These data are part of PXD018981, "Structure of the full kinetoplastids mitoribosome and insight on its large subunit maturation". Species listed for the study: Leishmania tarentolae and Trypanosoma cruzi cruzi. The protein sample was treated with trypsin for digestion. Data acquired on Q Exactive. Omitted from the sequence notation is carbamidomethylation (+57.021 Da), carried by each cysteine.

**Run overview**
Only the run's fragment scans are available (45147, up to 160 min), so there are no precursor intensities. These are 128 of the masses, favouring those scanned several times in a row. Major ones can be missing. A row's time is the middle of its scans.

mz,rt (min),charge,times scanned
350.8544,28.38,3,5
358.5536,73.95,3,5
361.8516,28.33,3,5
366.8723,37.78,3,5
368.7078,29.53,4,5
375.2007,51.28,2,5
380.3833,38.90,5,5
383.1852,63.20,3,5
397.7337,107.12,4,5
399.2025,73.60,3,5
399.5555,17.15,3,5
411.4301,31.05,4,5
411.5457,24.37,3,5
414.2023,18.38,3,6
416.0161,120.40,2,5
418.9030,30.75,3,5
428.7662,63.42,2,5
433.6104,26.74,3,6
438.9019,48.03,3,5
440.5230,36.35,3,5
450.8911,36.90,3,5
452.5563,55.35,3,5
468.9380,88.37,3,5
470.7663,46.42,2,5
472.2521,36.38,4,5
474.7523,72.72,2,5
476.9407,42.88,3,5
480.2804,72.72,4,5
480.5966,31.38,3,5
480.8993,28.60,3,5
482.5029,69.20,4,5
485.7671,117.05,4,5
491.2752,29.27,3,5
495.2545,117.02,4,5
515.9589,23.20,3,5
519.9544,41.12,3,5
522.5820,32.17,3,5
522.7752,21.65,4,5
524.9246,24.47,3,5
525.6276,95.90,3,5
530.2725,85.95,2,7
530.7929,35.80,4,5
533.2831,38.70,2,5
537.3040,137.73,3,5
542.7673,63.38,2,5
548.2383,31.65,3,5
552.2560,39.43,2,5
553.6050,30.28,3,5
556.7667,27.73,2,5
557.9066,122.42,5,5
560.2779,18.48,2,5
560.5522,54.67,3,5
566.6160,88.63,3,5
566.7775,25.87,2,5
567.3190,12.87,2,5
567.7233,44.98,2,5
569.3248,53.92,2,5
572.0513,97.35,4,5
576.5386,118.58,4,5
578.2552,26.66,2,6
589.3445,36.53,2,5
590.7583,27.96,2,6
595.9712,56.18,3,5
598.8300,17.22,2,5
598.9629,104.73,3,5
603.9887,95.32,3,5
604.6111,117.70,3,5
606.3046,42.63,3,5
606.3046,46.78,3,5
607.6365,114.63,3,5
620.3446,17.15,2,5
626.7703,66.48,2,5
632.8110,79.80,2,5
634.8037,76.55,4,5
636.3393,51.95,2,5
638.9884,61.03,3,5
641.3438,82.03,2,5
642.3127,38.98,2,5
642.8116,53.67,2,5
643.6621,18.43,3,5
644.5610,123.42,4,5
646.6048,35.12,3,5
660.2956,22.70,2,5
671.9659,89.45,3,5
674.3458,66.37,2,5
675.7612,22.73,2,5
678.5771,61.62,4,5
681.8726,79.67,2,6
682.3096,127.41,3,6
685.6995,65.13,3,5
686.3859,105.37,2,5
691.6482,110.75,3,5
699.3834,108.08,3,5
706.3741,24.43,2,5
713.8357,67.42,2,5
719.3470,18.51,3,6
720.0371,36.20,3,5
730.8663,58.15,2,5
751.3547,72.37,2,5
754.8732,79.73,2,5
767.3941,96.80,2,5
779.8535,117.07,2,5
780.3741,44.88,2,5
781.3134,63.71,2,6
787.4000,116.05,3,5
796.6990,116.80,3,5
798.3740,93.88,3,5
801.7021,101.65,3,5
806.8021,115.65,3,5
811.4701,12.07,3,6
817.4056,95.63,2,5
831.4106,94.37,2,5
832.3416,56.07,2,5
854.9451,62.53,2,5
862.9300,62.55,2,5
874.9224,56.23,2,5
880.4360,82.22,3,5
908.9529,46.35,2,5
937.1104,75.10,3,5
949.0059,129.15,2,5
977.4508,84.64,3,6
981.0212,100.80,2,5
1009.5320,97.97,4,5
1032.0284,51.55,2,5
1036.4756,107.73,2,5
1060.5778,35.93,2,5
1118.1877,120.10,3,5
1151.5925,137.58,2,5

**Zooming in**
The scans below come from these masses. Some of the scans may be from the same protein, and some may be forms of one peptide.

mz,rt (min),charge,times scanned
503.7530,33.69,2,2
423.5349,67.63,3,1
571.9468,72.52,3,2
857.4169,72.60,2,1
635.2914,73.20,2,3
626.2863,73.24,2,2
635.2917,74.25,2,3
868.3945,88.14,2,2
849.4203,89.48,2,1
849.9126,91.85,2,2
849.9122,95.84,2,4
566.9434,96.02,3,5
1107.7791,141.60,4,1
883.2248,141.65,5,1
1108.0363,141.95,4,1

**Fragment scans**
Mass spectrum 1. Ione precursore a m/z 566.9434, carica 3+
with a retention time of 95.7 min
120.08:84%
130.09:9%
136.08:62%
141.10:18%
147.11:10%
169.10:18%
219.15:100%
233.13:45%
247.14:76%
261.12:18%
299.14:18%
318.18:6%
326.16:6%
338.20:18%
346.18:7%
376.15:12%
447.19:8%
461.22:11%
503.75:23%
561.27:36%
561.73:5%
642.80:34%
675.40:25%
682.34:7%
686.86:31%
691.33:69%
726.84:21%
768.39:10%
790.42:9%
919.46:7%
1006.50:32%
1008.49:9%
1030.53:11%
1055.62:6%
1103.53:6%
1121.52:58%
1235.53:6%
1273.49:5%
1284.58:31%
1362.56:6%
Fragment assignments: imm F (120.08), y(1)-NH3+ (130.09), imm Y (136.08), int(AP-CO) (141.10), y(1)+ (147.11), int(AP) (169.10), a(2)+ (219.15), int(PY-CO) (233.13), b(2)+ (247.14), int(PY) (261.12), b(3)+ (318.18), y(6)++ (338.20), int(PYN(+0.98)) (376.15), int(APYN(+0.98)) (447.19), y(12)+++ (461.22), y(9)++ (503.75), y(10)++ (561.27), y(11)++ (642.80), y(6)+ (675.40), y(12)++ (691.33), y(13)++ (726.84), y(7)+ (790.42), y(8)+ (919.46), y(9)+ (1006.50), y(10)+ (1121.52), y(11)+ (1284.58)
Proposed sequence: VFAPYN(+0.98)SEDARGMIK
Confidence: secure, 99%
Also possible: none

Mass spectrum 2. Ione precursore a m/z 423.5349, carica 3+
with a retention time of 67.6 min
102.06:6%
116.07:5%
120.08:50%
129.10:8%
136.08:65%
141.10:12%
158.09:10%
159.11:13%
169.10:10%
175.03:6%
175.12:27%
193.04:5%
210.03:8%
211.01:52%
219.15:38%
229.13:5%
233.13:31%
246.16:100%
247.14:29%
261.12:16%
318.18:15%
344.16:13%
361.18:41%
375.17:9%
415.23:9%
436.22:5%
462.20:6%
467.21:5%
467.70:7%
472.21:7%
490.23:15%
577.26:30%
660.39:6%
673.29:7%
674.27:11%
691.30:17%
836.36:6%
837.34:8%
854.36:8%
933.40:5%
Compared with scan 1, this peptide measures about 430.23 Da lighter. Recurring here: that scan's b(2)+ and b(3)+. Moved by the same mass: scan 1's y(10)+ to 691.30 (y(6)+ here), y(11)+ to 854.36 (y(7)+ here).
Fragment assignments: imm E (102.06), imm F (120.08), imm Y (136.08), int(AP-CO) (141.10), y(1)-NH3+ (158.09), int(AP) (169.10), y(1)+ (175.12), a(2)+ (219.15), y(2)-NH3+ (229.13), int(PY-CO) (233.13), y(2)+ (246.16), b(2)+ (247.14), int(PY) (261.12), b(3)+ (318.18), y(3)-NH3+ (344.16), y(3)+ (361.18), int(PYN) (375.17), b(4)+ (415.23), int(PYNS) (462.20), y(8)-H2O++ (467.21), y(8)-NH3++ (467.70), y(4)-H2O+ (472.21), y(4)+ (490.23), y(5)+ (577.26), y(6)-H2O+ (673.29), y(6)-NH3+ (674.27), y(6)+ (691.30), y(7)-H2O+ (836.36), y(7)-NH3+ (837.34), y(7)+ (854.36), y(8)-H2O+ (933.40)
Proposed sequence: VFAPYNSEDAR
Confidence: secure, 99%
Also possible: none

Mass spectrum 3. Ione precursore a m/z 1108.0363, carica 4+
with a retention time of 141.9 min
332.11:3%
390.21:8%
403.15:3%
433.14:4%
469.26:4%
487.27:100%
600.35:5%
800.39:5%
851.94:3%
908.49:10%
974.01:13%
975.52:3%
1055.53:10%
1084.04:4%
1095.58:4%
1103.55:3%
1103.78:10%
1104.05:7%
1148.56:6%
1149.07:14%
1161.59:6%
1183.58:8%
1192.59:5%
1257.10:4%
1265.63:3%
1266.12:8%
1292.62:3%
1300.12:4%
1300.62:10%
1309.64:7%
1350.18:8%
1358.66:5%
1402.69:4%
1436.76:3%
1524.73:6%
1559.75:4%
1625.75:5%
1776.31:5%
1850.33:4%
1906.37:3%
Fragment assignments: int(SDE) (332.11), y(3)+ (390.21), int(SDEA) (403.15), y(4)-H2O+ (469.26), y(4)+ (487.27), y(5)+ (600.35), b(7)+ (800.39), b(15)++ (851.94), b(16)++ (908.49), b(17)++ (974.01), y(8)+ (975.52), b(18)++ (1055.53), b(19)++ (1084.04), b(10)+ (1095.58), b(20)++ (1148.56), b(20)++ M+1 (1149.07), y(10)+ (1161.59), b(21)-NH3++ (1183.58), b(22)-NH3++ (1257.10), b(22)++ (1265.63), b(22)++ M+1 (1266.12), b(23)-H2O++ (1300.12), b(23)-NH3++ (1300.62), b(24)++ (1358.66), b(13)+ (1436.76), b(28)++ (1559.75)
Proposed sequence: TAIRDENPVVVLEHELMYGESFSVSDEAM(+15.99)GEDFLIPWGK as its M+3 isotope
Confidence: probable, 90%
Also possible: none

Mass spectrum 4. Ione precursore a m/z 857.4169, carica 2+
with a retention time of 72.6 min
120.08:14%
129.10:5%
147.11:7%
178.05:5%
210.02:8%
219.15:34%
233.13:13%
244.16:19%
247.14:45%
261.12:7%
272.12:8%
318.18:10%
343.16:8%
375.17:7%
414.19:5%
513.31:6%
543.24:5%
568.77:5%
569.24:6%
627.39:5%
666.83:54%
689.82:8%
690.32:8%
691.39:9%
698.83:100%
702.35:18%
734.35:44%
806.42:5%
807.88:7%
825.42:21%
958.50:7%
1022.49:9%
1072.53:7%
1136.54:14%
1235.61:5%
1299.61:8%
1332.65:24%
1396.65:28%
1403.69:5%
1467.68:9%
Relative to scan 1, this peptide measures about 15.01 Da heavier. Recurring here: that scan's b(2)+, b(3)+ and y(1)+. Shifted by that mass, divided by the ion's charge: scan 1's y(10)+ to 1136.54, y(10)++ to 568.77, y(11)+ to 1299.61, y(12)++ to 698.83, y(13)++ to 734.35.
Fragment assignments: imm F (120.08), y(1)-H2O+ (129.10), y(1)+ (147.11), a(2)+ (219.15), int(PY-CO) (233.13), b(2)+ (247.14), int(PY) (261.12), b(3)+ (318.18), int(PYN) (375.17), y(10)++ (568.77), y(6)-CH4SO+ (627.39), y(12)-CH4SO++ (666.83), y(12)-H2O++ (689.82), y(12)-NH3++ (690.32), y(6)+ (691.39), y(12)++ (698.83), y(13)-CH4SO++ (702.35), y(13)++ (734.35), y(7)+ (806.42), y(14)++ (807.88), p-CH4SO++ (825.42), y(9)-CH4SO+ (958.50), y(9)+ (1022.49), y(10)-CH4SO+ (1072.53), y(10)+ (1136.54), y(11)+ (1299.61), y(12)-CH4SO+ (1332.65), y(12)+ (1396.65), y(13)-CH4SO+ (1403.69), y(13)+ (1467.68)
Proposed sequence: VFAPYNSEDARGM(+15.99)IK
Confidence: secure, 99%
Also possible: none

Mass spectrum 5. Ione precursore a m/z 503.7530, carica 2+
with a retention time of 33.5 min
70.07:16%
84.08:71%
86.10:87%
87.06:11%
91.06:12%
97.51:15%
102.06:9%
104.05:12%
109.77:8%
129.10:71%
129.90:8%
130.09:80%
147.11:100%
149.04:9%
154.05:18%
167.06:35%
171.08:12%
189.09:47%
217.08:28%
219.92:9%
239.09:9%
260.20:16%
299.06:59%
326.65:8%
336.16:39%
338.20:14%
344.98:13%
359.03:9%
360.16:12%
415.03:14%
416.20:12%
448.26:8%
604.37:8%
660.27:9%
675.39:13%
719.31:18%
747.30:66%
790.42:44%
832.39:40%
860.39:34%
Compared with scan 1, the neutral mass is about 692.32 Da lighter. The peaks in common include that scan's y(1)+, y(6)+, y(6)++ and y(7)+.
Fragment assignments: imm K-NH3 (84.08), imm L/I (86.10), imm E (102.06), imm M (104.05), y(1)-H2O+ (129.10), y(1)-NH3+ (130.09), y(1)+ (147.11), a(2)+ (189.09), b(2)+ (217.08), y(2)+ (260.20), y(6)++ (338.20), int(ARGM) (416.20), y(4)+ (448.26), y(6)+ (675.39), a(7)+ (719.31), b(7)+ (747.30), y(7)+ (790.42), a(8)+ (832.39), b(8)+ (860.39)
Proposed sequence: SEDARGMIK
Confidence: secure, 99%
Also possible: none

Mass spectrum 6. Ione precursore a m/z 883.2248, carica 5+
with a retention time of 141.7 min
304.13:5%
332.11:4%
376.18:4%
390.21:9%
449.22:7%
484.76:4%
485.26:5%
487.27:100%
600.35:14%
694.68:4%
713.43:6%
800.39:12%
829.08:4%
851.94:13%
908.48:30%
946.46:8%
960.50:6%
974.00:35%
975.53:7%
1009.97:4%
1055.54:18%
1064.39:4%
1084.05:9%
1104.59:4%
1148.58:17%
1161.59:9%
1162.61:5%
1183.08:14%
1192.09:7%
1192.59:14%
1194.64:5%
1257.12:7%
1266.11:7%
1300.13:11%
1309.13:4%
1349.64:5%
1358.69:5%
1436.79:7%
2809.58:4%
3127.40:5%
Fragment assignments: int(SDE) (332.11), int(DFL) (376.18), y(3)+ (390.21), b(8)++ (449.22), y(4)+ (487.27), y(5)+ (600.35), y(6)+ (713.43), b(7)+ (800.39), b(15)++ (851.94), b(16)++ (908.48), b(17)++ (974.00), y(8)+ (975.53), b(18)++ (1055.54), b(19)++ (1084.05), y(9)+ (1104.59), b(20)++ (1148.58), y(10)+ (1161.59), b(21)-H2O++ (1183.08), b(21)++ (1192.09), b(21)++ M+1 (1192.59), b(11)+ (1194.64), b(22)-NH3++ (1257.12), b(23)-H2O++ (1300.13), b(23)++ (1309.13), b(24)-H2O++ (1349.64), b(24)++ (1358.69), b(13)+ (1436.79)
Proposed sequence: TAIRDENPVVVLEHELMYGESFSVSDEAMGEDFLIPWGK as its M+2 isotope
Confidence: secure, 99%
Also possible: none

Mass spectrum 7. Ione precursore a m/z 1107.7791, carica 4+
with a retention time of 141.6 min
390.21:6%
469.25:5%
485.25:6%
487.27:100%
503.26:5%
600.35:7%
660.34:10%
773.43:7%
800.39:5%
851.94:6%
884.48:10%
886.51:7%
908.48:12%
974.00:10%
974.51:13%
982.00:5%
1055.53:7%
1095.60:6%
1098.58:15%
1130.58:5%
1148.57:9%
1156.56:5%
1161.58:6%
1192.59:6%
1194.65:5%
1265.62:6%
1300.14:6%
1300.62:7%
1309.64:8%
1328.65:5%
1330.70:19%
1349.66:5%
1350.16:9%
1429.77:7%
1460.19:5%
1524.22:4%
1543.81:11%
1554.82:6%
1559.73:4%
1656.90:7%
Fragment assignments: y(3)+ (390.21), y(4)-H2O+ (469.25), y(4)+ (487.27), y(5)+ (600.35), b(7)+ (800.39), b(15)++ (851.94), b(16)++ (908.48), b(17)++ (974.00), b(17)++ M+1 (974.51), b(18)++ (1055.53), b(10)+ (1095.60), b(20)++ (1148.57), y(10)+ (1161.58), b(11)+ (1194.65), b(22)++ (1265.62), b(23)-H2O++ (1300.14), b(23)-NH3++ (1300.62), b(24)-H2O++ (1349.66), b(24)-NH3++ (1350.16), b(27)++ (1524.22), b(28)++ (1559.73)
Proposed sequence: TAIRDENPVVVLEHELMYGESFSVSDEAM(+15.99)GEDFLIPWGK as its M+2 isotope
Confidence: probable, 90%
Also possible: none

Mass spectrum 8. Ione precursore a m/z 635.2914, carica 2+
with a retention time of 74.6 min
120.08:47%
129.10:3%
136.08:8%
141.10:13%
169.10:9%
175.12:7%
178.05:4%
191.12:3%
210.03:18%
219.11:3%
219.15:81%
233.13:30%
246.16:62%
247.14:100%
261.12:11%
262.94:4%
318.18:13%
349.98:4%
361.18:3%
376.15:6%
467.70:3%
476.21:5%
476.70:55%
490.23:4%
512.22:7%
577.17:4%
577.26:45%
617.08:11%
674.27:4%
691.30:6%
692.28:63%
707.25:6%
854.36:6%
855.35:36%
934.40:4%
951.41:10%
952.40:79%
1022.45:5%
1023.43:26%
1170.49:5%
Relative to scan 2, the neutral mass is about 0.99 Da heavier. Recurring here: that scan's b(2)+, b(3)+, y(1)+, y(2)+, y(3)+, y(4)+ and y(5)+. Moved by the same mass: scan 2's y(6)+ to 692.28, y(7)+ to 855.35.
Fragment assignments: imm F (120.08), imm Y (136.08), int(AP-CO) (141.10), int(AP) (169.10), y(1)+ (175.12), int(FA-CO) (191.12), int(FA) (219.11), a(2)+ (219.15), int(PY-CO) (233.13), y(2)+ (246.16), b(2)+ (247.14), int(PY) (261.12), b(3)+ (318.18), y(3)+ (361.18), int(PYN(+0.98)) (376.15), y(8)-H2O++ (467.70), y(8)++ (476.70), y(4)+ (490.23), y(9)++ (512.22), y(5)+ (577.26), y(6)-H2O+ (674.27), y(6)+ (692.28), int(PYN(+0.98)SED) (707.25), y(7)+ (855.35), y(8)-H2O+ (934.40), y(8)+ (952.40), y(9)+ (1023.43), y(10)+ (1170.49)
Proposed sequence: VFAPYN(+0.98)SEDAR
Confidence: secure, 98%
Also possible: none

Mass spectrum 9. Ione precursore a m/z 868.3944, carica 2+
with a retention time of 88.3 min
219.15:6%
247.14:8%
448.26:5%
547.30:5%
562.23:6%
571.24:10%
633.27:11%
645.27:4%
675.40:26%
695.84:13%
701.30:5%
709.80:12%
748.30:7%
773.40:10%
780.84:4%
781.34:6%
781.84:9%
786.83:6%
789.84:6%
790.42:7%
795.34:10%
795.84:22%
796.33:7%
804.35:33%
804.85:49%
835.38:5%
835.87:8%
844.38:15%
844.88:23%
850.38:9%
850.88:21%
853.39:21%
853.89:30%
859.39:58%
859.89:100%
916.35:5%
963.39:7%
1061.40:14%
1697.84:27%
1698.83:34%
Fragment assignments: a(2)+ (219.15), b(2)+ (247.14), y(4)+ (448.26), y(10)-NH3++ (571.24), y(6)+ (675.40), y(12)-NH3++ (701.30), y(12)++ (709.80), y(7)-NH3+ (773.40), b(14)-NH3++ (786.83), y(7)+ (790.42), b(14)++ (795.34), p-H2O++ (859.39), p-NH3++ (859.89), b(9)+ (1061.40)
Proposed sequence: VFAPYNSEDARGMIK with a calcium ion in place of two protons (+37.947 Da) (unlocalised)
Confidence: uncertain, 40%
Also possible: none

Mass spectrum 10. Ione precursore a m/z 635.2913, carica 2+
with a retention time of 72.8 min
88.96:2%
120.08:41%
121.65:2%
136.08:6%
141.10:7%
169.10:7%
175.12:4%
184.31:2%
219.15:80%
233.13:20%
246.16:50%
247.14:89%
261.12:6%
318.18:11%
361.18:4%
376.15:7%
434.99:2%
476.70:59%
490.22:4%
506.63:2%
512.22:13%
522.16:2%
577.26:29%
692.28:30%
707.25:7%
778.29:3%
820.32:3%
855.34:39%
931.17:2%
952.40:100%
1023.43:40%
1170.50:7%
Same precursor as scan 8, but 2 min earlier. Recurring here: scan 8's y(5)+, y(6)+, y(7)+, y(8)+, y(8)++, y(9)+, y(9)++ and y(10)+.
Fragment assignments: imm F (120.08), imm Y (136.08), int(AP-CO) (141.10), int(AP) (169.10), y(1)+ (175.12), a(2)+ (219.15), int(PY-CO) (233.13), y(2)+ (246.16), b(2)+ (247.14), int(PY) (261.12), b(3)+ (318.18), y(3)+ (361.18), int(PYN(+0.98)) (376.15), y(8)++ (476.70), y(4)+ (490.22), y(9)++ (512.22), y(5)+ (577.26), y(6)+ (692.28), int(PYN(+0.98)SED) (707.25), y(7)+ (855.34), y(8)+ (952.40), y(9)+ (1023.43), y(10)+ (1170.50)
Proposed sequence: VFAPYN(+0.98)SEDAR
Confidence: secure, 99%
Also possible: none

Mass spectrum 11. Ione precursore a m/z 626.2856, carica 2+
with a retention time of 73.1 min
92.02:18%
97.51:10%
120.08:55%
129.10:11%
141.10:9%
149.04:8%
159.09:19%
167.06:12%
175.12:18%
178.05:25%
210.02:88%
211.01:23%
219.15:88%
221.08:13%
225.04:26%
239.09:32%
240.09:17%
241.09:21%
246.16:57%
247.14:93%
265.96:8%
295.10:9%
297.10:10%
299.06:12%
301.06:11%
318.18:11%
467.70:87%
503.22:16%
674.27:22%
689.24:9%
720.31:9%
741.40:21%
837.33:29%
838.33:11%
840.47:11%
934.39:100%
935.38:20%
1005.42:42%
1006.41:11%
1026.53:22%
Compared with scan 2, the neutral mass is about 17.03 Da lighter. The peaks in common include scan 2's b(2)+, b(3)+, y(1)+ and y(2)+. Shifted by that mass: that scan's y(6)+ to 674.27, y(7)+ to 837.33.
Fragment assignments: imm F (120.08), y(1)+ (175.12), a(2)+ (219.15), y(2)+ (246.16), b(2)+ (247.14), b(3)+ (318.18), y(8)++ (467.70), y(9)++ (503.22), y(6)+ (674.27), int(PYN(-17.03)SED) (689.24), y(7)+ (837.33), y(8)+ (934.39), y(9)+ (1005.42), b(9)+ (1006.41)
Proposed sequence: VFAPYN(-17.03)SEDAR
Confidence: favoured, 70%
Also possible: none

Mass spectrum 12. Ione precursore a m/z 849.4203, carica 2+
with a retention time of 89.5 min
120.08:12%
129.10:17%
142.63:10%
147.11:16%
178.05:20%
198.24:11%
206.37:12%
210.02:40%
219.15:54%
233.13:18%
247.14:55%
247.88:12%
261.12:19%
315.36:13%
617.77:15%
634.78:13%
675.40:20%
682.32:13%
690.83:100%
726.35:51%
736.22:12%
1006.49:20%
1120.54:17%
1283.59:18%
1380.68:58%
Against scan 1, the neutral mass is about 0.98 Da lighter. Recurring here: that scan's b(2)+, y(1)+, y(6)+ and y(9)+. Shifted by that mass, divided by the ion's charge: scan 1's y(10)+ to 1120.54, y(11)+ to 1283.59, y(12)++ to 690.83, y(13)++ to 726.35.
Fragment assignments: imm F (120.08), y(1)-H2O+ (129.10), y(1)+ (147.11), a(2)+ (219.15), int(PY-CO) (233.13), b(2)+ (247.14), int(PY) (261.12), y(6)+ (675.40), y(12)-NH3++ (682.32), y(12)++ (690.83), y(13)++ (726.35), y(9)+ (1006.49), y(10)+ (1120.54), y(11)+ (1283.59), y(12)+ (1380.68)
Proposed sequence: VFAPYNSEDARGMIK
Confidence: secure, 99%
Also possible: none

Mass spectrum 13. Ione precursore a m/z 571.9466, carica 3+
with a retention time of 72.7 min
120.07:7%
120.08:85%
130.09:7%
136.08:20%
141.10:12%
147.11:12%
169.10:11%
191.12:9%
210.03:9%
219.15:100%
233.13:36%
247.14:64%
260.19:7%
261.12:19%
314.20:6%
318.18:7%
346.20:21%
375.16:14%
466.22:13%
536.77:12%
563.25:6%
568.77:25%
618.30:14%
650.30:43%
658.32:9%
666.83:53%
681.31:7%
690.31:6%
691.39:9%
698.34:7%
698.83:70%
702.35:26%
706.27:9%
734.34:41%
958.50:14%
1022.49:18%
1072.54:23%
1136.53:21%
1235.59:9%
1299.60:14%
The same neutral mass as scan 4, in a different charge state and at about the same time. The peaks in common include scan 4's y(1)+, y(6)+, y(9)+, y(10)+, y(10)++, y(11)+, y(12)++ and y(13)++.
Fragment assignments: imm F (120.08), y(1)-NH3+ (130.09), imm Y (136.08), int(AP-CO) (141.10), y(1)+ (147.11), int(AP) (169.10), a(2)+ (219.15), int(PY-CO) (233.13), b(2)+ (247.14), y(2)+ (260.19), int(PY) (261.12), y(6)-CH4SO++ (314.20), b(3)+ (318.18), y(6)++ (346.20), int(PYN) (375.16), y(12)+++ (466.22), y(10)-CH4SO++ (536.77), y(10)++ (568.77), y(11)-CH4SO++ (618.30), y(11)++ (650.30), y(12)-CH4SO++ (666.83), y(12)-NH3++ (690.31), y(6)+ (691.39), y(12)++ (698.83), y(13)-CH4SO++ (702.35), int(PYNSED) (706.27), y(13)++ (734.34), y(9)-CH4SO+ (958.50), y(9)+ (1022.49), y(10)+ (1136.53), y(11)+ (1299.60)
Proposed sequence: VFAPYNSEDARGM(+15.99)IK
Confidence: secure, 99%
Also possible: none

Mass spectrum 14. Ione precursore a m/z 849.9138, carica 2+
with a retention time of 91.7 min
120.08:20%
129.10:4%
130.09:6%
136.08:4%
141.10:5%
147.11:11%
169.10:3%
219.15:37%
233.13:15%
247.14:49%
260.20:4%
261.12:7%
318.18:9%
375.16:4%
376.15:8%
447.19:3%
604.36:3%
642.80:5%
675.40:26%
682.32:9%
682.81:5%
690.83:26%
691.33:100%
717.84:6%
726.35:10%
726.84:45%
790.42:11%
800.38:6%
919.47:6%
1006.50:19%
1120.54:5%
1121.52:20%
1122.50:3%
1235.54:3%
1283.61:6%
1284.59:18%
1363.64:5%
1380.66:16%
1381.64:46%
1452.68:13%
The same neutral mass as scan 1, in a different charge state, but 4 min earlier. The peaks in common include scan 1's y(7)+, y(8)+, y(9)+, y(10)+, y(11)+, y(11)++, y(12)++ and y(13)++.
Fragment assignments: imm F (120.08), y(1)-H2O+ (129.10), y(1)-NH3+ (130.09), imm Y (136.08), int(AP-CO) (141.10), y(1)+ (147.11), int(AP) (169.10), a(2)+ (219.15), int(PY-CO) (233.13), b(2)+ (247.14), y(2)+ (260.20), int(PY) (261.12), b(3)+ (318.18), int(PYN(+0.98)) (376.15), int(APYN(+0.98)) (447.19), y(5)+ (604.36), y(11)++ (642.80), y(6)+ (675.40), y(12)-H2O++ (682.32), y(12)-NH3++ (682.81), y(12)++ (691.33), y(13)-H2O++ (717.84), y(13)++ (726.84), y(7)+ (790.42), y(14)++ (800.38), y(8)+ (919.47), y(9)+ (1006.50), y(10)+ (1121.52), y(11)+ (1284.59), y(12)-H2O+ (1363.64), y(12)+ (1381.64), y(13)+ (1452.68)
Proposed sequence: VFAPYN(+0.98)SEDARGMIK
Confidence: secure, 98%
Also possible: none

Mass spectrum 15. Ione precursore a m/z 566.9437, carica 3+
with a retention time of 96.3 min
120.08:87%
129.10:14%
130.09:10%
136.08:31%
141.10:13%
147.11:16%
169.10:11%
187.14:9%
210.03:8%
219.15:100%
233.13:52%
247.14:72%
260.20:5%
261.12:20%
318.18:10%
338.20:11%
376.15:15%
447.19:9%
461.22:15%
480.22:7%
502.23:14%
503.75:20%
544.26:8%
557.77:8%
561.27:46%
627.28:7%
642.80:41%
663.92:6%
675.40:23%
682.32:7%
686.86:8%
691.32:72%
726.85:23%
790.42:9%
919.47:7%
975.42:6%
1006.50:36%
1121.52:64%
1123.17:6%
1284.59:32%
Same precursor as scan 1. The peaks in common include scan 1's y(9)+, y(9)++, y(10)+, y(10)++, y(11)+, y(11)++, y(12)++ and y(12)+++.
Fragment assignments: imm F (120.08), y(1)-H2O+ (129.10), y(1)-NH3+ (130.09), imm Y (136.08), int(AP-CO) (141.10), y(1)+ (147.11), int(AP) (169.10), a(2)+ (219.15), int(PY-CO) (233.13), b(2)+ (247.14), y(2)+ (260.20), int(PY) (261.12), b(3)+ (318.18), y(6)++ (338.20), int(PYN(+0.98)) (376.15), int(APYN(+0.98)) (447.19), y(12)+++ (461.22), y(9)++ (503.75), y(10)++ (561.27), y(11)++ (642.80), y(6)+ (675.40), y(12)-H2O++ (682.32), y(12)++ (691.32), y(7)+ (790.42), y(8)+ (919.47), y(9)+ (1006.50), y(10)+ (1121.52), y(11)+ (1284.59)
Proposed sequence: VFAPYN(+0.98)SEDARGMIK
Confidence: secure, 99%
Also possible: none

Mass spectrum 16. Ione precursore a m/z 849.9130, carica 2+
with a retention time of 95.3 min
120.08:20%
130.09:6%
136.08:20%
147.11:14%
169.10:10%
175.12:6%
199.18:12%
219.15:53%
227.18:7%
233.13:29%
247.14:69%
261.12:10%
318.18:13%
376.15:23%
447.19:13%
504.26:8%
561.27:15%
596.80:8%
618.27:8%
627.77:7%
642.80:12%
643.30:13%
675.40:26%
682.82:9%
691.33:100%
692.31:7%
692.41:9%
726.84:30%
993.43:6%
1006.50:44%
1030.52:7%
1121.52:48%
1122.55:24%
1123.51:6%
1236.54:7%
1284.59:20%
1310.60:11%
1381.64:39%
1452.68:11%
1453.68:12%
Same precursor as scan 14, but 4 min later. The peaks in common include that scan's y(9)+, y(10)+, y(11)+, y(11)++, y(12)+, y(12)++, y(13)+ and y(13)++.
Fragment assignments: imm F (120.08), y(1)-NH3+ (130.09), imm Y (136.08), y(1)+ (147.11), int(AP) (169.10), a(2)+ (219.15), int(PY-CO) (233.13), b(2)+ (247.14), int(PY) (261.12), b(3)+ (318.18), int(PYN(+0.98)) (376.15), int(APYN(+0.98)) (447.19), y(10)++ (561.27), y(11)++ (642.80), y(11)++ M+1 (643.30), y(6)+ (675.40), y(12)-NH3++ (682.82), y(12)++ (691.33), y(13)++ (726.84), y(9)+ (1006.50), y(10)+ (1121.52), y(11)+ (1284.59), y(12)+ (1381.64), y(13)+ (1452.68), y(13)+ M+1 (1453.68)
Proposed sequence: VFAPYN(+0.98)SEDARGMIK
Confidence: secure, 99%
Also possible: none

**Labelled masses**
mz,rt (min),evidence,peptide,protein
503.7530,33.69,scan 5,SEDARGMIK,Pyruvate dehydrogenase E1 component subunit beta (A0A2V2XA32)
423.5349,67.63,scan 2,VFAPYNSEDAR,Pyruvate dehydrogenase E1 component subunit beta (A0A2V2XA32)
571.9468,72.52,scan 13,VFAPYNSEDARGM(+15.99)IK,Pyruvate dehydrogenase E1 component subunit beta (A0A2V2XA32)
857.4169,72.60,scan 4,VFAPYNSEDARGM(+15.99)IK,Pyruvate dehydrogenase E1 component subunit beta (A0A2V2XA32)
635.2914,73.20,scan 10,VFAPYN(+0.98)SEDAR,Pyruvate dehydrogenase E1 component subunit beta (A0A2V2XA32)
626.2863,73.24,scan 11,VFAPYN(-17.03)SEDAR (uncertain),"Pyruvate dehydrogenase E1 component subunit beta (A0A2V2XA32), if the peptide is right"
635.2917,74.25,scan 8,VFAPYN(+0.98)SEDAR,Pyruvate dehydrogenase E1 component subunit beta (A0A2V2XA32)
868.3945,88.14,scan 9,"VFAPYNSEDARGMIK, carrying a calcium ion in place of two protons (+37.947 Da) at an undetermined site (only a guess)","Pyruvate dehydrogenase E1 component subunit beta (A0A2V2XA32), if the peptide is right"
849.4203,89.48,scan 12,VFAPYNSEDARGMIK,Pyruvate dehydrogenase E1 component subunit beta (A0A2V2XA32)
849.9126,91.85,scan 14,VFAPYN(+0.98)SEDARGMIK,Pyruvate dehydrogenase E1 component subunit beta (A0A2V2XA32)
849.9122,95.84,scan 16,VFAPYN(+0.98)SEDARGMIK,Pyruvate dehydrogenase E1 component subunit beta (A0A2V2XA32)
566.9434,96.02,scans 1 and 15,VFAPYN(+0.98)SEDARGMIK,Pyruvate dehydrogenase E1 component subunit beta (A0A2V2XA32)
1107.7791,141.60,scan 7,TAIRDENPVVVLEHELMYGESFSVSDEAM(+15.99)GEDFLIPWGK as its M+2 isotope,Pyruvate dehydrogenase E1 component subunit beta (A0A2V2XA32)
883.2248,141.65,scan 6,TAIRDENPVVVLEHELMYGESFSVSDEAMGEDFLIPWGK as its M+2 isotope,Pyruvate dehydrogenase E1 component subunit beta (A0A2V2XA32)
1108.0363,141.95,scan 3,TAIRDENPVVVLEHELMYGESFSVSDEAM(+15.99)GEDFLIPWGK as its M+3 isotope,Pyruvate dehydrogenase E1 component subunit beta (A0A2V2XA32)

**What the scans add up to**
- Scans 1, 2, 3, 4, 5, 6, 7, 8, 10, 12, 13, 14, 15 and 16: 4 peptides of Pyruvate dehydrogenase E1 component subunit beta (C3747_20g79, A0A2V2XA32, Trypanosoma cruzi). These scans cover residues 163-216 of its 347 residues. Scans 9 and 11 may belong here too.